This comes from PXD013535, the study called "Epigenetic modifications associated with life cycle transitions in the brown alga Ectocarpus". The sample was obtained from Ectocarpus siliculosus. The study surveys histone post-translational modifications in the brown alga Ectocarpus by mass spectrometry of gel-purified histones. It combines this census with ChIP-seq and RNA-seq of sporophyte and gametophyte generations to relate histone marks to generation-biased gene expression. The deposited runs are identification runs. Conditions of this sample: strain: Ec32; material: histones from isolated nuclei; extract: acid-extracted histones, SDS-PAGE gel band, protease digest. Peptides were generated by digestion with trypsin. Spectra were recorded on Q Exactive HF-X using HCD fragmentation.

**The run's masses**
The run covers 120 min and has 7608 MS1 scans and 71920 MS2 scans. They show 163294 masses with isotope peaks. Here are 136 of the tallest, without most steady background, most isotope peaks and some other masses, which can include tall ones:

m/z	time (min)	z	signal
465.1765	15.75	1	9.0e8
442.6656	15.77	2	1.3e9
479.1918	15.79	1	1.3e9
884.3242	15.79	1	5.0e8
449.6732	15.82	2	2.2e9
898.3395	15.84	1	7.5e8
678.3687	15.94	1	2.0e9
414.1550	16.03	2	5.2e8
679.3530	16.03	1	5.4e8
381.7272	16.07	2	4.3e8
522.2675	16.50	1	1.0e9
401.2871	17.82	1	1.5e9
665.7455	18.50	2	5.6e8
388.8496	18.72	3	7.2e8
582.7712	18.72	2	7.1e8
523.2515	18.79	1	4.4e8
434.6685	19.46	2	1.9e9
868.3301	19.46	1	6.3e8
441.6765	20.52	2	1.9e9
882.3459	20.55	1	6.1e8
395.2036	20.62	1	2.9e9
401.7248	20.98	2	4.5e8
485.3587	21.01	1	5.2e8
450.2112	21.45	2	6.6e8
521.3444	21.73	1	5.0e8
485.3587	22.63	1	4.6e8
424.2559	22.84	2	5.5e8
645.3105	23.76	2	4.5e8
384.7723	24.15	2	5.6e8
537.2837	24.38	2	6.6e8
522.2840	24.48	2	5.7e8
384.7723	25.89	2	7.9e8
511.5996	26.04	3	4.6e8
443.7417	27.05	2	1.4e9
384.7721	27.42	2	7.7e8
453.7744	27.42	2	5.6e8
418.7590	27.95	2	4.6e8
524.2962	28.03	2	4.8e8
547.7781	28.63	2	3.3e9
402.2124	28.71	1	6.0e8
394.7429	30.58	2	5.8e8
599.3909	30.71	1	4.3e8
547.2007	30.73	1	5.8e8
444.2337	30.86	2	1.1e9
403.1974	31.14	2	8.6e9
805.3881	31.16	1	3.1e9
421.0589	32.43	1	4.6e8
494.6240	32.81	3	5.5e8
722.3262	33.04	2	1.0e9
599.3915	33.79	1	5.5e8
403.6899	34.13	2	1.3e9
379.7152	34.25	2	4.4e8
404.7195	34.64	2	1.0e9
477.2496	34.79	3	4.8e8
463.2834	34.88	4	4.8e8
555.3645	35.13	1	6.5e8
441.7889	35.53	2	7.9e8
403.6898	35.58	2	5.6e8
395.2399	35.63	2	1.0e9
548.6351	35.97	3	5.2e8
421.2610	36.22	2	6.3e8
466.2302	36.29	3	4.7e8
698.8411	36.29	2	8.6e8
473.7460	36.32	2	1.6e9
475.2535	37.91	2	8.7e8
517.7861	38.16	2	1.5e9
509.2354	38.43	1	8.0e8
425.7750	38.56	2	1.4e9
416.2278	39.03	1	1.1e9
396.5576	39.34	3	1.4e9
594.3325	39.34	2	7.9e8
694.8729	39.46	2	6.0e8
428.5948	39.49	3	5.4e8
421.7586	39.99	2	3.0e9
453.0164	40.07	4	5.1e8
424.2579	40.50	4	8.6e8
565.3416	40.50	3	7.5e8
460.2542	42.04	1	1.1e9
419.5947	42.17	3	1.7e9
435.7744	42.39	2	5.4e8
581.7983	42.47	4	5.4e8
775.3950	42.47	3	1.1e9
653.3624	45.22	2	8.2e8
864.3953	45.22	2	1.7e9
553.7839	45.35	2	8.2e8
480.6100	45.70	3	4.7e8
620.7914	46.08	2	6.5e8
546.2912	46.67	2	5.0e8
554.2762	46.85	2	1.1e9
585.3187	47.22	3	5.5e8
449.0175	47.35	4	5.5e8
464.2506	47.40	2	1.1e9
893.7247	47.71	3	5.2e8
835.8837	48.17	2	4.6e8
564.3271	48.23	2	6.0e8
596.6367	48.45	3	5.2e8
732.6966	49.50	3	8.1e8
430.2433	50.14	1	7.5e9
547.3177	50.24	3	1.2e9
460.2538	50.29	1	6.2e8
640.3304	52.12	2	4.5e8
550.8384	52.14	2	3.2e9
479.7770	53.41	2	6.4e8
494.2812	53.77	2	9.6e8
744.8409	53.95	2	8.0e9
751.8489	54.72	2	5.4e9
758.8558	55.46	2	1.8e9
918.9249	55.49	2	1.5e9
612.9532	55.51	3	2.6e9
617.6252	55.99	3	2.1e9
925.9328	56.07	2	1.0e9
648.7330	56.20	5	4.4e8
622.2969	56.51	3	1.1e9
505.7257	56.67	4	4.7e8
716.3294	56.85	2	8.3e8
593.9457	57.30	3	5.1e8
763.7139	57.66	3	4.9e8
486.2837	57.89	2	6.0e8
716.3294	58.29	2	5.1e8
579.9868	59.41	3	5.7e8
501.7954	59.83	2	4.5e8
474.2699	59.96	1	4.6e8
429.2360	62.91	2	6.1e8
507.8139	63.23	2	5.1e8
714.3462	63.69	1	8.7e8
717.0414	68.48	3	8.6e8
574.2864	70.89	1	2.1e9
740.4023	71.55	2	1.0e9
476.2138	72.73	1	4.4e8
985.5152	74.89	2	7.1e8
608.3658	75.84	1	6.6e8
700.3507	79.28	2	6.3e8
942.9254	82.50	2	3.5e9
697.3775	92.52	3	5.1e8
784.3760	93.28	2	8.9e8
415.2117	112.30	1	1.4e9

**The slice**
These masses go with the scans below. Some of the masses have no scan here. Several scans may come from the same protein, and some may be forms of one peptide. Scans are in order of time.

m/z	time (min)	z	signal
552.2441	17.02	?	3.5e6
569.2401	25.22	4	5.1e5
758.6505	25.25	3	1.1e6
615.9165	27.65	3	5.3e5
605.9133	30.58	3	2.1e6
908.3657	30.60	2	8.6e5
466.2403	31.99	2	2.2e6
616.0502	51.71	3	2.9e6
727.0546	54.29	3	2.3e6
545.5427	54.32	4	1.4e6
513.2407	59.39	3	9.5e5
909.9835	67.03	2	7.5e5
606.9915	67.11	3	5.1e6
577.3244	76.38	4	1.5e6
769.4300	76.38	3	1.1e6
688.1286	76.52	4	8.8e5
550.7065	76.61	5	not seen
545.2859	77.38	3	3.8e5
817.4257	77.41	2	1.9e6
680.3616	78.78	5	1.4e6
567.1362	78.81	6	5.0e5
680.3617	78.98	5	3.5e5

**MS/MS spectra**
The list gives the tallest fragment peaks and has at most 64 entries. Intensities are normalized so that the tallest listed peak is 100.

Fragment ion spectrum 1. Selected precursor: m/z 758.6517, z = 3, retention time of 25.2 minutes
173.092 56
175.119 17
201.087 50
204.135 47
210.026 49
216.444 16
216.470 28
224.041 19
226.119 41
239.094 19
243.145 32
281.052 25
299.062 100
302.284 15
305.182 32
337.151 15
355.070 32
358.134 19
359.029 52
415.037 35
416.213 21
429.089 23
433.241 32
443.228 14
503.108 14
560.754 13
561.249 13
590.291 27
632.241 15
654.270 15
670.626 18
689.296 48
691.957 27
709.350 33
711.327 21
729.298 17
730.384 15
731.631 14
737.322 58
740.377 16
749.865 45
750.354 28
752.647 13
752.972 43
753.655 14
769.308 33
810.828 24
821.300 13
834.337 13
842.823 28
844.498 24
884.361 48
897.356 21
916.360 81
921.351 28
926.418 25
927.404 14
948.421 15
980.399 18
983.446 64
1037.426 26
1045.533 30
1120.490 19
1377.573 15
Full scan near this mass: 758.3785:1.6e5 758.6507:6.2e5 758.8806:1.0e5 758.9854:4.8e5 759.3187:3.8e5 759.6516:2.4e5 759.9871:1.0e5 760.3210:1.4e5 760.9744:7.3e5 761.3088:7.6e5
Candidates:
* AENKFM(+15.99)C(+57.02)PC(+57.02)HGSQYDQTGK (99%)
From: plastoquinol--plastocyanin reductase (PETC, D7FL45)
Fragment annotation:
mz,ion
916.360,y15++
983.446,y9
737.322,b6
173.092,a2
201.087,b2
884.361,y15-CH4SO++
689.296,y12++
204.135,y2
752.972,parent-NH3+++
769.308,y13++
305.182,y3
433.241,y4
243.145,NK internal
921.351,b15++
842.823,y14++
590.291,b5
691.957,y17+++
1037.426,y17++
926.418,y8
810.828,y14-CH4SO++
897.356,b7
711.327,y6
416.213,y4-NH3
1120.490,y10
980.399,y16++
1377.573,y12
443.228,b4
560.754,y10++
752.647,parent-H2O+++

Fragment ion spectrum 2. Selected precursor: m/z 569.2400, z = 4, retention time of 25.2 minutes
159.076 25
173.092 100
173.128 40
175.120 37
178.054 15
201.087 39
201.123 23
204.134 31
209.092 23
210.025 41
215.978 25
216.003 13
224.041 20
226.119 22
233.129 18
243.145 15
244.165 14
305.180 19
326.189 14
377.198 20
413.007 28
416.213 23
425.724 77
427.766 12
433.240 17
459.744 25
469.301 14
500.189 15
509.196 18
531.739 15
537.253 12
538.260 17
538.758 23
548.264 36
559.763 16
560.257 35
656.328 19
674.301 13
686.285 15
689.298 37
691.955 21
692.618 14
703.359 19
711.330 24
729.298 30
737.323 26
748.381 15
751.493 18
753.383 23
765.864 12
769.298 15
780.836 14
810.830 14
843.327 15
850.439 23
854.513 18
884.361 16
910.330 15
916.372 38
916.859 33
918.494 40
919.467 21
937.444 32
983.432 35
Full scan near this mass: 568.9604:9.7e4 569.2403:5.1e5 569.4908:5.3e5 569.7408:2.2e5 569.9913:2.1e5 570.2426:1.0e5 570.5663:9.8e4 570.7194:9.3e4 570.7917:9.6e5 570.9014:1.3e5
Same neutral mass as scan 1, at another charge and at about the same time. Recurring here: that scan's y3, y4, y6, y9, y12++, y13++, y15++ and y17+++.
Candidates:
* AENKFM(+15.99)C(+57.02)PC(+57.02)HGSQYDQTGK (99%)
From: plastoquinol--plastocyanin reductase (PETC, D7FL45)
Fragment annotation:
mz,ion
173.092,a2
201.087,b2
916.372,y15++
689.298,y12++
548.264,y5
983.432,y9
204.134,y2
737.323,b6
711.330,y6
416.213,y4-NH3
691.955,y17+++
305.180,y3
433.240,y4
884.361,y15-CH4SO++
769.298,y13++

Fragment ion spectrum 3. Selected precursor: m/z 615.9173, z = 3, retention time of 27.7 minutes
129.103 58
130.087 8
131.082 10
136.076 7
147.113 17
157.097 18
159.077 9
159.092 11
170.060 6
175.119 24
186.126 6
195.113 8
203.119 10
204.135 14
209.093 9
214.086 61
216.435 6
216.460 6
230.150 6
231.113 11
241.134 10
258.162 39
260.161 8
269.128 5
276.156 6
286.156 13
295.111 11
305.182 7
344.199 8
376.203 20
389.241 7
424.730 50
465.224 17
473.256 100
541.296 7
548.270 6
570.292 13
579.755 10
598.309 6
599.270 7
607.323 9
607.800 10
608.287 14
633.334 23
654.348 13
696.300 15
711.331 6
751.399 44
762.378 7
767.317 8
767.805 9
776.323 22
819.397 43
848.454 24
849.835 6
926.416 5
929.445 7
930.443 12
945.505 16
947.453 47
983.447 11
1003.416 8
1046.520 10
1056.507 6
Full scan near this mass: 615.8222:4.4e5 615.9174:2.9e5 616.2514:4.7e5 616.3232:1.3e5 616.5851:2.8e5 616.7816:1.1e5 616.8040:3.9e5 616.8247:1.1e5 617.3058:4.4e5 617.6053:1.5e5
Candidates:
* FM(+15.99)C(+57.02)PC(+71.04)HGSQYDQTGK (40%)
From: plastoquinol--plastocyanin reductase (PETC, D7FL45), if the peptide is right
Fragment annotation:
mz,ion
129.103,y1-H2O
776.323,y13++
147.113,y1
696.300,y12++
204.135,y2
295.111,b2
231.113,b2-CH4SO
983.447,y9
767.805,y13-NH3++
767.317,y13-H2O++
130.087,y1-NH3
305.182,y3
136.076,imm Y
548.270,y5
849.835,y14++
711.331,y6
926.416,y8

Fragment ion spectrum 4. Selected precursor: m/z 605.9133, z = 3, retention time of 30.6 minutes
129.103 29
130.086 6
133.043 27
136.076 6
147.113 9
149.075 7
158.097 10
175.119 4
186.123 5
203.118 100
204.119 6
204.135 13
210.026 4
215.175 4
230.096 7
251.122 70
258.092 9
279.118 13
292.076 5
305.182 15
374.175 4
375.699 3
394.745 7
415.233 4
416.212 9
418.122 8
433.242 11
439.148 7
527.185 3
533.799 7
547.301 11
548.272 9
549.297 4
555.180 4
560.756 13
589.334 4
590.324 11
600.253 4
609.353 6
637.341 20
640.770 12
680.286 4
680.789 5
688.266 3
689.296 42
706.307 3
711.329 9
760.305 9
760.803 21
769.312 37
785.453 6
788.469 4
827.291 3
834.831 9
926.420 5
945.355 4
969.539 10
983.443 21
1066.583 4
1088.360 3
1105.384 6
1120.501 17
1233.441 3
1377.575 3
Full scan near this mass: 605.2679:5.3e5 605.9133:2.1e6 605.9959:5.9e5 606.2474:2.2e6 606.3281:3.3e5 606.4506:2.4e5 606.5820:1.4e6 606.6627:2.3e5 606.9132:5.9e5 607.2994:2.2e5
Compared with scan 2, the neutral mass is about 458.21 Da lighter. Shared peaks include scan 2's y2, y3, y4, y5, y6, y9, y12++ and y13++. Moved by the same mass: that scan's b6 to 279.118 (b2 here).
Candidates:
* FMC(+57.02)PC(+57.02)HGSQYDQTGK (99%)
From: plastoquinol--plastocyanin reductase (PETC, D7FL45)
Fragment annotation:
mz,ion
251.122,a2
689.296,y12++
769.312,y13++
129.103,y1-H2O
133.043,imm C(cam)
983.443,y9
760.803,y13-NH3++
1120.501,y10
305.182,y3
279.118,b2
560.756,y10++
204.135,y2
640.770,y11++
433.242,y4
760.305,y13-H2O++
711.329,y6
147.113,y1
416.212,y4-NH3
548.272,y5
834.831,y14++
258.092,C(+57.02)P internal
418.122,C(+57.02)PC(+57.02) internal
230.096,C(+57.02)P-CO internal
439.148,b3
130.086,y1-NH3
136.076,imm Y
926.420,y8
186.123,y2-H2O
292.076,MC(+57.02) internal
680.789,y12-NH3++
680.286,y12-H2O++
415.233,y4-H2O
555.180,C(+57.02)PC(+57.02)H internal
1377.575,y12

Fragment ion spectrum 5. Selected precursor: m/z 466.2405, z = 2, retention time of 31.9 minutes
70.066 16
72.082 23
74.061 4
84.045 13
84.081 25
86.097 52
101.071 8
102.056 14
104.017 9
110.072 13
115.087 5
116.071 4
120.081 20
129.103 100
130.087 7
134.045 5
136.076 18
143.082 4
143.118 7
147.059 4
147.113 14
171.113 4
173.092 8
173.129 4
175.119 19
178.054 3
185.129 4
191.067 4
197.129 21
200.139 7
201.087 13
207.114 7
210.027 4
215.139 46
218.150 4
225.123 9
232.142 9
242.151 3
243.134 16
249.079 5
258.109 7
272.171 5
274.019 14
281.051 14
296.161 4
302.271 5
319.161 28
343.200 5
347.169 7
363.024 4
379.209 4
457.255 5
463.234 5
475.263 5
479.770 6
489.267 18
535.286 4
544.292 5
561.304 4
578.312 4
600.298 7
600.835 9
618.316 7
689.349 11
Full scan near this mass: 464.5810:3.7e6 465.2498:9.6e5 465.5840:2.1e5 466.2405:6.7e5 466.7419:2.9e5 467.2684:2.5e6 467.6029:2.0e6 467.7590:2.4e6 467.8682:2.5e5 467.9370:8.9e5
Candidates:
* ELAEGIKGD (98%)
From: plastoquinol--plastocyanin reductase (PETC, D7FL45)
Fragment annotation:
mz,ion
86.097,imm L/I
215.139,a2
319.161,y3
84.081,imm K-NH3
489.267,y5
243.134,b2
102.056,a1
84.045,imm E-H2O
689.349,y7
225.123,b2-H2O
618.316,y6
258.109,AEG internal
600.298,y6-H2O
134.045,y1
191.067,y2
296.161,b3-H2O

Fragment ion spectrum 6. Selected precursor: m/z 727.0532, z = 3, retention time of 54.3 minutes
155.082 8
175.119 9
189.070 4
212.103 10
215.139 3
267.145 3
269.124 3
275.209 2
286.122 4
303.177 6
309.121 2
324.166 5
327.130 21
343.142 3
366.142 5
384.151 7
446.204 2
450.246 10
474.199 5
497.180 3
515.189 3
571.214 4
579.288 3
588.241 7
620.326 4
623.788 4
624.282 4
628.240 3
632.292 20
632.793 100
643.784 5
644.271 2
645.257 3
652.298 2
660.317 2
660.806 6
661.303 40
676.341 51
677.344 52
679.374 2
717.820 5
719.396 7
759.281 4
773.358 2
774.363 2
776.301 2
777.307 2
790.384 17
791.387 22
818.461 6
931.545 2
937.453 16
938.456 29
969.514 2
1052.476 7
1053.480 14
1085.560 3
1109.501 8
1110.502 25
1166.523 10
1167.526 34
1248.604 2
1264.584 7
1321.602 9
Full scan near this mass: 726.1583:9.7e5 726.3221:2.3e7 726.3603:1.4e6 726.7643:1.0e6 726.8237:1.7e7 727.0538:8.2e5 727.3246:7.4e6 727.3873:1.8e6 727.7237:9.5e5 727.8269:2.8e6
Candidates:
* ELAEGIKGDATYLVVTEDKK (90%)
From: plastoquinol--plastocyanin reductase (PETC, D7FL45)
Fragment annotation:
mz,ion
719.396,y6
818.461,y7
620.326,y5
215.139,a2
1085.560,b11
275.209,y2
931.545,y8
1248.604,b12
Likely interfering peptide: MGPGGDFNPEFQR [z=2] - y1 175.119, b2 189.070, b3 286.122, y2 303.177, b4 343.142, y3 450.246, y4 579.288, y5 676.341, b8 776.301, y6 790.384, y7 937.453, y8 1052.476, y9 1109.501, y10 1166.523

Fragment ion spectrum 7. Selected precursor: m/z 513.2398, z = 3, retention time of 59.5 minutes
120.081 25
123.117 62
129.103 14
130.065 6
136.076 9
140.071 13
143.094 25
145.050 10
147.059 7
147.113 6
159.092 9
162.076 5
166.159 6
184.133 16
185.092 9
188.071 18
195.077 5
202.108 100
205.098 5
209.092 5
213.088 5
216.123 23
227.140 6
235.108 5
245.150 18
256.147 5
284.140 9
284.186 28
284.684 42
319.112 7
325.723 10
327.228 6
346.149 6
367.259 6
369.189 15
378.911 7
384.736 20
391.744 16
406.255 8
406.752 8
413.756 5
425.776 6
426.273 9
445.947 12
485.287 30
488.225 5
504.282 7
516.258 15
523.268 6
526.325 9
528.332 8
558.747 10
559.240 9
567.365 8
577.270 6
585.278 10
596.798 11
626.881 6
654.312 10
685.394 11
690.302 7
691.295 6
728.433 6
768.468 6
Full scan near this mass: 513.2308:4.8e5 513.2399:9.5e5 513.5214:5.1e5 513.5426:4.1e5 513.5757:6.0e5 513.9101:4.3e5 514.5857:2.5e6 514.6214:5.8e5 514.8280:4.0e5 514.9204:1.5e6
Candidates:
* ETDFRTGDKPWW (85%)
From: plastoquinol--plastocyanin reductase (PETC, D7FL45)
Fragment annotation:
mz,ion
120.081,imm F
596.798,y9++
654.312,y10++
159.092,imm W
523.268,y8++
205.098,y1
213.088,b2-H2O
488.225,y3

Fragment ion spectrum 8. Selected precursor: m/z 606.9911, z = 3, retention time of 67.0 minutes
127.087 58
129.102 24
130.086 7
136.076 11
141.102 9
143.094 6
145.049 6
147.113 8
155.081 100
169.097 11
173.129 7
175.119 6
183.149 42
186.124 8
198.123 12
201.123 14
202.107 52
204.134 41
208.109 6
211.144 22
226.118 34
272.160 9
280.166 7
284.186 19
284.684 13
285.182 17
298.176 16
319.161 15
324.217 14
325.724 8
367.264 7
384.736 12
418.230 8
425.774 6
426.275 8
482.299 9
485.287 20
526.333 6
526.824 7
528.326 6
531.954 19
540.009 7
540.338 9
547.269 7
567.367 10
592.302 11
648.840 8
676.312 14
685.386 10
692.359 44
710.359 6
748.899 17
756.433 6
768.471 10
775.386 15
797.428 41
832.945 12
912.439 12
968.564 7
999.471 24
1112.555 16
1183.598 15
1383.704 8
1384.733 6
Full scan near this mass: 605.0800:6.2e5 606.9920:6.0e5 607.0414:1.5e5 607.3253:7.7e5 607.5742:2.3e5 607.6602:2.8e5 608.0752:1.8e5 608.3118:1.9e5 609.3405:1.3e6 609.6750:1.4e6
Candidates:
* GPAPLSLALSHVEEVDGK (99%)
From: plastoquinol--plastocyanin reductase (PETC, D7FL45)
Fragment annotation:
mz,ion
155.081,b2
127.087,a2
692.359,y13++
183.149,PL-CO internal
797.428,y15++
204.134,y2
226.118,b3
999.471,y9
129.102,y1-H2O
211.144,PL internal
531.954,y15+++
748.899,y14++
1112.555,y10
298.176,PLS internal
1183.598,y11
775.386,y7
319.161,y3
201.123,LS internal
676.312,y6
912.439,y8
832.945,y16++
198.123,a3
592.302,y11++
169.097,PA internal
141.102,PA-CO internal
482.299,PLSLA internal
272.160,SLA internal
1383.704,y13
648.840,y12++
147.113,y1
418.230,y4
186.124,y2-H2O
173.129,LS-CO internal
280.166,PLS-H2O internal
547.269,y5
130.086,y1-NH3
208.109,b3-H2O

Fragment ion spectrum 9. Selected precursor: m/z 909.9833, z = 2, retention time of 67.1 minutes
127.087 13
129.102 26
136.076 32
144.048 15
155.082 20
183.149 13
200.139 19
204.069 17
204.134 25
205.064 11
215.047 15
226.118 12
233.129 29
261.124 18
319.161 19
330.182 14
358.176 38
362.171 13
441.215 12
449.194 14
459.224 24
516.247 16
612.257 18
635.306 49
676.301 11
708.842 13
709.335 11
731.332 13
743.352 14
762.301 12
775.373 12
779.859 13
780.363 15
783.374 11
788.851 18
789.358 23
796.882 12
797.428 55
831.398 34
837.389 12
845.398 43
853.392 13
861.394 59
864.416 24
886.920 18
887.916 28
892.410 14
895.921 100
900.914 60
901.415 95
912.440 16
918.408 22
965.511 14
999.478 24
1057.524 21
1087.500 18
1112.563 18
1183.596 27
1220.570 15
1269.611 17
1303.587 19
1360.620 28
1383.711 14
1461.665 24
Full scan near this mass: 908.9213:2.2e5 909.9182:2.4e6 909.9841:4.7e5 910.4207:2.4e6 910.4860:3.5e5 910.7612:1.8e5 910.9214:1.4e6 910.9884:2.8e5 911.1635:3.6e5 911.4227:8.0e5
Same neutral mass as scan 8, in a different charge state and at about the same time. The peaks in common include scan 8's y2, y3, y8, y9, y10, y11, y13 and y15++.
Candidates:
* GPAPLSLALSHVEEVDGK (99%)
From: plastoquinol--plastocyanin reductase (PETC, D7FL45)
Fragment annotation:
mz,ion
797.428,y15++
1183.596,y11
129.102,y1-H2O
204.134,y2
999.478,y9
155.082,b2
319.161,y3
1112.563,y10
912.440,y8
1383.711,y13
127.087,a2
226.118,b3

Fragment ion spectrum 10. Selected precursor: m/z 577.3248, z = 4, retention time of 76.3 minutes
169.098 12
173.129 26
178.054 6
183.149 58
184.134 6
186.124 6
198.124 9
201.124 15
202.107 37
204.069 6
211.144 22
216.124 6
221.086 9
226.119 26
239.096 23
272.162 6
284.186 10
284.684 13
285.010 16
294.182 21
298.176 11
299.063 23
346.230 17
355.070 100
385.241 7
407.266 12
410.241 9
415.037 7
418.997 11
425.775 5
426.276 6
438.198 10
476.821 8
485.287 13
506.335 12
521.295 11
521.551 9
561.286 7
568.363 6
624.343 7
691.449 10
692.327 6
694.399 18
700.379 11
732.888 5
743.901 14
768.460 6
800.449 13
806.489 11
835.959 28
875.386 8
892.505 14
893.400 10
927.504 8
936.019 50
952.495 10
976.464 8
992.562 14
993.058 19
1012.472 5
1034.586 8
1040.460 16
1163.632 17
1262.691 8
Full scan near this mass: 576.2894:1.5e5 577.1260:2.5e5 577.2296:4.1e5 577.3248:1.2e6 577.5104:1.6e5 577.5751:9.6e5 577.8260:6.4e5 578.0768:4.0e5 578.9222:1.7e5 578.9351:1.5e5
Relative to scan 9, this peptide measures about 487.32 Da heavier. Recurring here: scan 9's b3. Moved by the same mass: that scan's y2 to 691.449 (y6 here), y3 to 806.489 (y7 here).
Candidates:
* GPAPLSLALSHVEEVDGKVIFK (99%)
From: plastoquinol--plastocyanin reductase (PETC, D7FL45)
Fragment annotation:
mz,ion
936.019,y17++
835.959,y15++
226.119,b3
294.182,y2
993.058,y18++ iso1
694.399,y19+++
346.230,y6++
1163.632,y10
743.901,y13++
892.505,y16++
992.562,y18++
800.449,y14++
506.335,y4
407.266,y3
806.489,y7
700.379,y12++
298.176,PLS internal
691.449,y6
198.124,a3
1034.586,y9
1262.691,y11
927.504,y17-NH3++
624.343,y17+++
272.162,SLA internal

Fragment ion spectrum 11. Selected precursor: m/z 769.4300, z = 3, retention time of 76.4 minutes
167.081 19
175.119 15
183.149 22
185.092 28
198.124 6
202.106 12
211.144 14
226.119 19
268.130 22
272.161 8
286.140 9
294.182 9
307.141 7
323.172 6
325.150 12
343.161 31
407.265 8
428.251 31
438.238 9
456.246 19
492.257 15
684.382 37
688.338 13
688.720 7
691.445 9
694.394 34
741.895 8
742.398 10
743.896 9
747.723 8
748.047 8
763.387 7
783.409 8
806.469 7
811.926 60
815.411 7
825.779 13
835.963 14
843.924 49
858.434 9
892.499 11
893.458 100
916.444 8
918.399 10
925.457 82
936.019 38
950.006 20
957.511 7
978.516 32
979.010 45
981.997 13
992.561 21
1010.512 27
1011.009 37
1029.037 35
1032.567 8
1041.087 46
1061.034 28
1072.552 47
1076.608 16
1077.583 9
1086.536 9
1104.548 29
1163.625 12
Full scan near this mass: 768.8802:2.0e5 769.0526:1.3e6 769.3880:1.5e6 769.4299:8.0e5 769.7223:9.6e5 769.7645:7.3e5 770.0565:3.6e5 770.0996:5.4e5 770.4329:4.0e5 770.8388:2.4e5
Same neutral mass as scan 10, at another charge and at about the same time. Shared peaks include that scan's y6, y10, y13++, y15++, y16++, y17++, y18++ and y19+++.
Candidates:
* GPAPLSLALSHVEEVDGKVIFK (99%)
From: plastoquinol--plastocyanin reductase (PETC, D7FL45)
Fragment annotation:
mz,ion
1041.087,y19++
936.019,y17++
694.394,y19+++
992.561,y18++
226.119,b3
1076.608,y20++
835.963,y15++
1163.625,y10
892.499,y16++
742.398,b15-H2O++ iso1
294.182,y2
743.896,y13++
691.445,y6
407.265,y3
741.895,b15-H2O++
1032.567,y19-NH3++
806.469,y7
323.172,b4
198.124,a3

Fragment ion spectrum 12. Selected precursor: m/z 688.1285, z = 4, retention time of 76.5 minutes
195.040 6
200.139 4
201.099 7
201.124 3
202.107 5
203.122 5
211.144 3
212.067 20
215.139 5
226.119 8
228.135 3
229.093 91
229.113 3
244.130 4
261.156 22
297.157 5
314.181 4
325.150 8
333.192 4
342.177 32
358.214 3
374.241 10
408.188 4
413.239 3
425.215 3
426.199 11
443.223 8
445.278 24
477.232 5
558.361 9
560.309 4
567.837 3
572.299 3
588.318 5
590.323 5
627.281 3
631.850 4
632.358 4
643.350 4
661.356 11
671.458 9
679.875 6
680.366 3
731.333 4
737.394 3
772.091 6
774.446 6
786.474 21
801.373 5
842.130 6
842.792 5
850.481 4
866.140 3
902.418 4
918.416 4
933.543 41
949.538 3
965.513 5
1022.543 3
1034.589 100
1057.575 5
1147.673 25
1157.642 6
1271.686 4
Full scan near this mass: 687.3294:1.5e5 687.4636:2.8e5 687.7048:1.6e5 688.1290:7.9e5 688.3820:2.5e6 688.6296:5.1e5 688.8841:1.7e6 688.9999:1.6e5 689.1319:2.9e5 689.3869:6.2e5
Against scan 10, the neutral mass is about 443.21 Da heavier. The peaks in common include that scan's b3. Shifted by that mass, divided by the ion's charge: that scan's y2 to 737.394 (y5 here), y3 to 850.481 (y6 here), y4 to 949.538 (y7 here), y6++ to 567.837 (y9++ here), y13++ to 965.513 (y16++ here).
Candidates:
* GPAPLSLALSHVEEVDGKVIFKEWK (90%)
From: plastoquinol--plastocyanin reductase (PETC, D7FL45)
Fragment annotation:
mz,ion
226.119,b3
842.130,y22+++
1157.642,y20++
772.091,y20+++
1057.575,y18++
590.323,y4
965.513,y16++
850.481,y6
333.192,y2
631.850,y22++++
567.837,y9++
949.538,y7
737.394,y5
Likely interfering peptide: NNITFDLIAINK [z=2] - b2 229.093, y2 261.156, b3 342.177, y3 374.241, b4 443.223, y4 445.278, y5 558.361, y7 786.474, y8 933.543, y9 1034.589, y10 1147.673

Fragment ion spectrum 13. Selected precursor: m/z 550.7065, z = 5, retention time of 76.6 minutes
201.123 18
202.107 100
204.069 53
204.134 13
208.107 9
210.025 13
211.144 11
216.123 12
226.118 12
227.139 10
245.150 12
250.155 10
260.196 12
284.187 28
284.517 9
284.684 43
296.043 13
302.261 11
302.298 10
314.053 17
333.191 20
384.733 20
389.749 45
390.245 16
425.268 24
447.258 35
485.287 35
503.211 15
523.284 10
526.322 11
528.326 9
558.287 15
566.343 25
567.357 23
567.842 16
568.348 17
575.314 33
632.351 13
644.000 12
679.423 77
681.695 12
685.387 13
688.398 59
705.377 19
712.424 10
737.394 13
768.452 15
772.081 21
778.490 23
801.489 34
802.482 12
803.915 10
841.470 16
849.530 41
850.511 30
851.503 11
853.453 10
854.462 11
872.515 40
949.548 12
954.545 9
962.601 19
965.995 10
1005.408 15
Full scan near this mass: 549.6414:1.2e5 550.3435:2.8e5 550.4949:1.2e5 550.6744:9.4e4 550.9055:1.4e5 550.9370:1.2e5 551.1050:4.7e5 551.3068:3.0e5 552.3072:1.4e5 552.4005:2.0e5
The same neutral mass as scan 12, at another charge and at about the same time. The peaks in common include scan 12's b3, y2, y5, y7, y9++ and y20+++.
Candidates:
* GPAPLSLALSHVEEVDGKVIFKEWK (90%)
From: plastoquinol--plastocyanin reductase (PETC, D7FL45)
Fragment annotation:
mz,ion
772.081,y20+++
333.191,y2
705.377,y18+++
568.348,y9++ iso1
567.842,y9++
737.394,y5
802.482,b9-H2O
681.695,y17+++
226.118,b3
949.548,y7
644.000,y16+++
853.453,y14++
803.915,y13++
523.284,b6
208.107,b3-H2O

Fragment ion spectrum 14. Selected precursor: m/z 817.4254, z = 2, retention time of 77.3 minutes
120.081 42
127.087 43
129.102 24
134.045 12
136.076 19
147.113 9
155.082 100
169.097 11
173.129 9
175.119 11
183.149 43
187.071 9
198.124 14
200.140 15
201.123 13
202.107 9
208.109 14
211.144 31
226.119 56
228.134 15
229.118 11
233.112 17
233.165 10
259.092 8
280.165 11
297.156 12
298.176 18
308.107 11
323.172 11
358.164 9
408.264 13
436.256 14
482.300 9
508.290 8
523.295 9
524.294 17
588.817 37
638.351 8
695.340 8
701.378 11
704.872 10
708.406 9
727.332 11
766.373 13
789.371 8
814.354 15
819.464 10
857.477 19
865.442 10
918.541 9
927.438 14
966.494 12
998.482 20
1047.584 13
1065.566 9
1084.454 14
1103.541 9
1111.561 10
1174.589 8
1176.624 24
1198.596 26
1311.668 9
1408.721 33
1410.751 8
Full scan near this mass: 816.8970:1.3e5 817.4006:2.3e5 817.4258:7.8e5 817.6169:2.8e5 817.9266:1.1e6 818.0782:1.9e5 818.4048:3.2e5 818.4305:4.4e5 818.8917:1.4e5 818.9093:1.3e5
Compared with scan 8, this peptide measures about 185.12 Da lighter. Shared peaks include scan 8's b2 and b3. Shifted by that mass: that scan's y3 to 134.045 (y1 here), y4 to 233.112 (y2 here), y8 to 727.332 (y6 here), y9 to 814.354 (y7 here), y10 to 927.438 (y8 here).
Candidates:
* GPAPLSLALSHVEEVD (99%)
From: plastoquinol--plastocyanin reductase (PETC, D7FL45)
Fragment annotation:
mz,ion
155.082,b2
226.119,b3
183.149,PL-CO internal
127.087,a2
1408.721,y13
211.144,PL internal
1198.596,y11
998.482,y9
298.176,PLS internal
233.112,y2
814.354,y7
208.109,b3-H2O
436.256,b5
927.438,y8
198.124,a3
201.123,LS internal
134.045,y1
701.378,b14++
727.332,y6
323.172,b4
169.097,PA internal
229.118,VE internal
280.165,PLS-H2O internal
1111.561,y10
704.872,y13++
523.295,b6
482.300,PLSLA internal
173.129,LS-CO internal
1311.668,y12
358.164,VEE internal
259.092,EE internal

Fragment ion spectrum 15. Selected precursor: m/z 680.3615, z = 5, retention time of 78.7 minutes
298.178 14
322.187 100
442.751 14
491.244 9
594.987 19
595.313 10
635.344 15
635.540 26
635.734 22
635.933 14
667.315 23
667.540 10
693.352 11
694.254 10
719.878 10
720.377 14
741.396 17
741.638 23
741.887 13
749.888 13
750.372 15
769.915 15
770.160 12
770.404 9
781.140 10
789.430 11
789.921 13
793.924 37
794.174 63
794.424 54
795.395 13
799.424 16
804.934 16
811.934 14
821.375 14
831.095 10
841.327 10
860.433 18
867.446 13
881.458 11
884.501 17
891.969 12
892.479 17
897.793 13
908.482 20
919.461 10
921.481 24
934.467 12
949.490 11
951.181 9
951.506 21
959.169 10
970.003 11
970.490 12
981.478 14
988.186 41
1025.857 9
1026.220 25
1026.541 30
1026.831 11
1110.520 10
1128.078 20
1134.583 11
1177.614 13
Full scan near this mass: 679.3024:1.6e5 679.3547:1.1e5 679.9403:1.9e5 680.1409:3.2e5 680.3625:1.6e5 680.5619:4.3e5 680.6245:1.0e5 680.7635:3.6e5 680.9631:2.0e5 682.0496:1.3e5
Against scan 13, the neutral mass is about 648.28 Da heavier. Moved by the same mass, divided by the ion's charge: that scan's y2 to 981.478 (y7 here), y9++ to 891.969 (y14++ here), y14++ to 1177.614 (y19++ here), y17+++ to 897.793 (y22+++ here), y18+++ to 921.481 (y23+++ here).
Candidates:
* GPAPLSLALSHVEEVDGKVIFKEWKETDFR (99%)
From: plastoquinol--plastocyanin reductase (PETC, D7FL45)
Fragment annotation:
mz,ion
322.187,y2
988.186,y25+++
1026.220,b28+++
921.481,y23+++
667.315,y5
1128.078,y18++
594.987,y14+++
892.479,b18-NH3++
799.424,y12++
981.478,y7
298.178,PLS internal
741.887,b15-H2O++
795.395,y6
1177.614,y19++
897.793,y22+++
749.888,y11++
891.969,y14++
693.352,y10++
949.490,y15++
959.169,y24+++
831.095,y20+++
1110.520,y8
1025.857,y26+++
491.244,y7++

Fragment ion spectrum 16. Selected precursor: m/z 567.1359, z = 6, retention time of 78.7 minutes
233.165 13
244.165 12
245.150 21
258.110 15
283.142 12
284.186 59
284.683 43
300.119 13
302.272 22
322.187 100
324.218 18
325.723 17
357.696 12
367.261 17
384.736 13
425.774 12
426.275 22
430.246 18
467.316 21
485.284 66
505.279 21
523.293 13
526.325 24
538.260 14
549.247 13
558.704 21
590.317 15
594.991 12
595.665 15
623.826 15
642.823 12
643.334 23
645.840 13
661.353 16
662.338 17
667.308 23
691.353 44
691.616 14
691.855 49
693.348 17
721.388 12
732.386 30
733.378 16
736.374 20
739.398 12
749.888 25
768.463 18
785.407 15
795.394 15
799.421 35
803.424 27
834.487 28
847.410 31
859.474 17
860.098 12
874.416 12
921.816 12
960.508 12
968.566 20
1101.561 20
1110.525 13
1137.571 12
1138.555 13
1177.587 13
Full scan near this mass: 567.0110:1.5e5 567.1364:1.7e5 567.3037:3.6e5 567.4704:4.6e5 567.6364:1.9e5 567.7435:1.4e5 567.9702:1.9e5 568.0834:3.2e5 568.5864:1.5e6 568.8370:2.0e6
Same neutral mass as scan 15, at another charge and at about the same time. Recurring here: scan 15's y2, y5, y6, y8, y10++, y11++, y12++ and y14+++.
Candidates:
* GPAPLSLALSHVEEVDGKVIFKEWKETDFR (90%)
From: plastoquinol--plastocyanin reductase (PETC, D7FL45)
Fragment annotation:
mz,ion
322.187,y2
799.421,y12++
749.888,y11++
667.308,y5
505.279,b6-H2O
693.348,y10++
785.407,y19+++
795.394,y6
538.260,y4
1110.525,y8
1177.587,y19++
523.293,b6
860.098,y21+++
594.991,y14+++

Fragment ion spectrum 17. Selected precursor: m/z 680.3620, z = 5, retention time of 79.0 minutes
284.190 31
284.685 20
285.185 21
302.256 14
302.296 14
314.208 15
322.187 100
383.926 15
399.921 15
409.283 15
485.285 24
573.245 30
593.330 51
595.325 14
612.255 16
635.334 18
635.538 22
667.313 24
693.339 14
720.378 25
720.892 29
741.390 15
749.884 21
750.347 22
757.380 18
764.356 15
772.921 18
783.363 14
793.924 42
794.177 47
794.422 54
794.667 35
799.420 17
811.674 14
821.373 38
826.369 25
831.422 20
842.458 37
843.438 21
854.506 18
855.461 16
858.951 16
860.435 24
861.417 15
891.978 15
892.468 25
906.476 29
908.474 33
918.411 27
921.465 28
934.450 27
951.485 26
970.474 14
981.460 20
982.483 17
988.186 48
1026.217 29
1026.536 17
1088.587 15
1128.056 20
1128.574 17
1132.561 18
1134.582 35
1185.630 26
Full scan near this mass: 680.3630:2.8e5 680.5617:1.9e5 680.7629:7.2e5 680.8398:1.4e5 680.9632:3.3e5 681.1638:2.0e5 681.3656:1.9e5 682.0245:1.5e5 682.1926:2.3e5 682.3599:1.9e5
Same neutral mass as scan 16, at another charge and at about the same time. Recurring here: that scan's y2, y5, y10++, y11++ and y12++.
Candidates:
* GPAPLSLALSHVEEVDGKVIFKEWKETDFR (90%)
From: plastoquinol--plastocyanin reductase (PETC, D7FL45)
Fragment annotation:
mz,ion
322.187,y2
988.186,y25+++
1026.217,b28+++
921.465,y23+++
892.468,b18-NH3++
667.313,y5
635.538,y27^5 iso1
749.884,y11++
981.460,y7
1128.056,y18++
635.334,y27^5
799.420,y12++
314.208,LSL internal
891.978,y14++
693.339,y10++

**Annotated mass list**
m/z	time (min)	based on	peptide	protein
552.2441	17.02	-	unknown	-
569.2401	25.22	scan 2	AENKFM(+15.99)C(+57.02)PC(+57.02)HGSQYDQTGK	PETC
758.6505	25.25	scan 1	AENKFM(+15.99)C(+57.02)PC(+57.02)HGSQYDQTGK	PETC
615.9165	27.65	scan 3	FM(+15.99)C(+57.02)PC(+71.04)HGSQYDQTGK (only a guess)	PETC, if the peptide is right
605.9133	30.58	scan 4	FMC(+57.02)PC(+57.02)HGSQYDQTGK	PETC
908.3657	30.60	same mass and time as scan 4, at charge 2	FMC(+57.02)PC(+57.02)HGSQYDQTGK	PETC
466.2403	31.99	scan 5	ELAEGIKGD	PETC
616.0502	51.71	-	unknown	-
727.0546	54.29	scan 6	ELAEGIKGDATYLVVTEDKK	PETC
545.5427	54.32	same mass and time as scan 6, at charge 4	ELAEGIKGDATYLVVTEDKK	PETC
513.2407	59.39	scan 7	ETDFRTGDKPWW	PETC
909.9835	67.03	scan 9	GPAPLSLALSHVEEVDGK	PETC
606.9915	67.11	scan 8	GPAPLSLALSHVEEVDGK	PETC
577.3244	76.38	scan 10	GPAPLSLALSHVEEVDGKVIFK	PETC
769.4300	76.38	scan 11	GPAPLSLALSHVEEVDGKVIFK	PETC
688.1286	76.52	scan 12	GPAPLSLALSHVEEVDGKVIFKEWK	PETC
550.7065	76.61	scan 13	GPAPLSLALSHVEEVDGKVIFKEWK	PETC
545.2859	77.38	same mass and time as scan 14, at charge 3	GPAPLSLALSHVEEVD	PETC
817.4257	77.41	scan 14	GPAPLSLALSHVEEVD	PETC
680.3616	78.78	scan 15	GPAPLSLALSHVEEVDGKVIFKEWKETDFR	PETC
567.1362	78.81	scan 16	GPAPLSLALSHVEEVDGKVIFKEWKETDFR	PETC
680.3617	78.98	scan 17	GPAPLSLALSHVEEVDGKVIFKEWKETDFR	PETC

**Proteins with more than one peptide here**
- Scans 1, 2, 4, 5, 6, 7, 8, 9, 10, 11, 12, 13, 14, 15, 16 and 17: 10 peptides of plastoquinol--plastocyanin reductase (PETC, D7FL45). These scans cover residues 125-144, 166-184 and 188-224 of its 224 residues. Scan 3 may belong here too.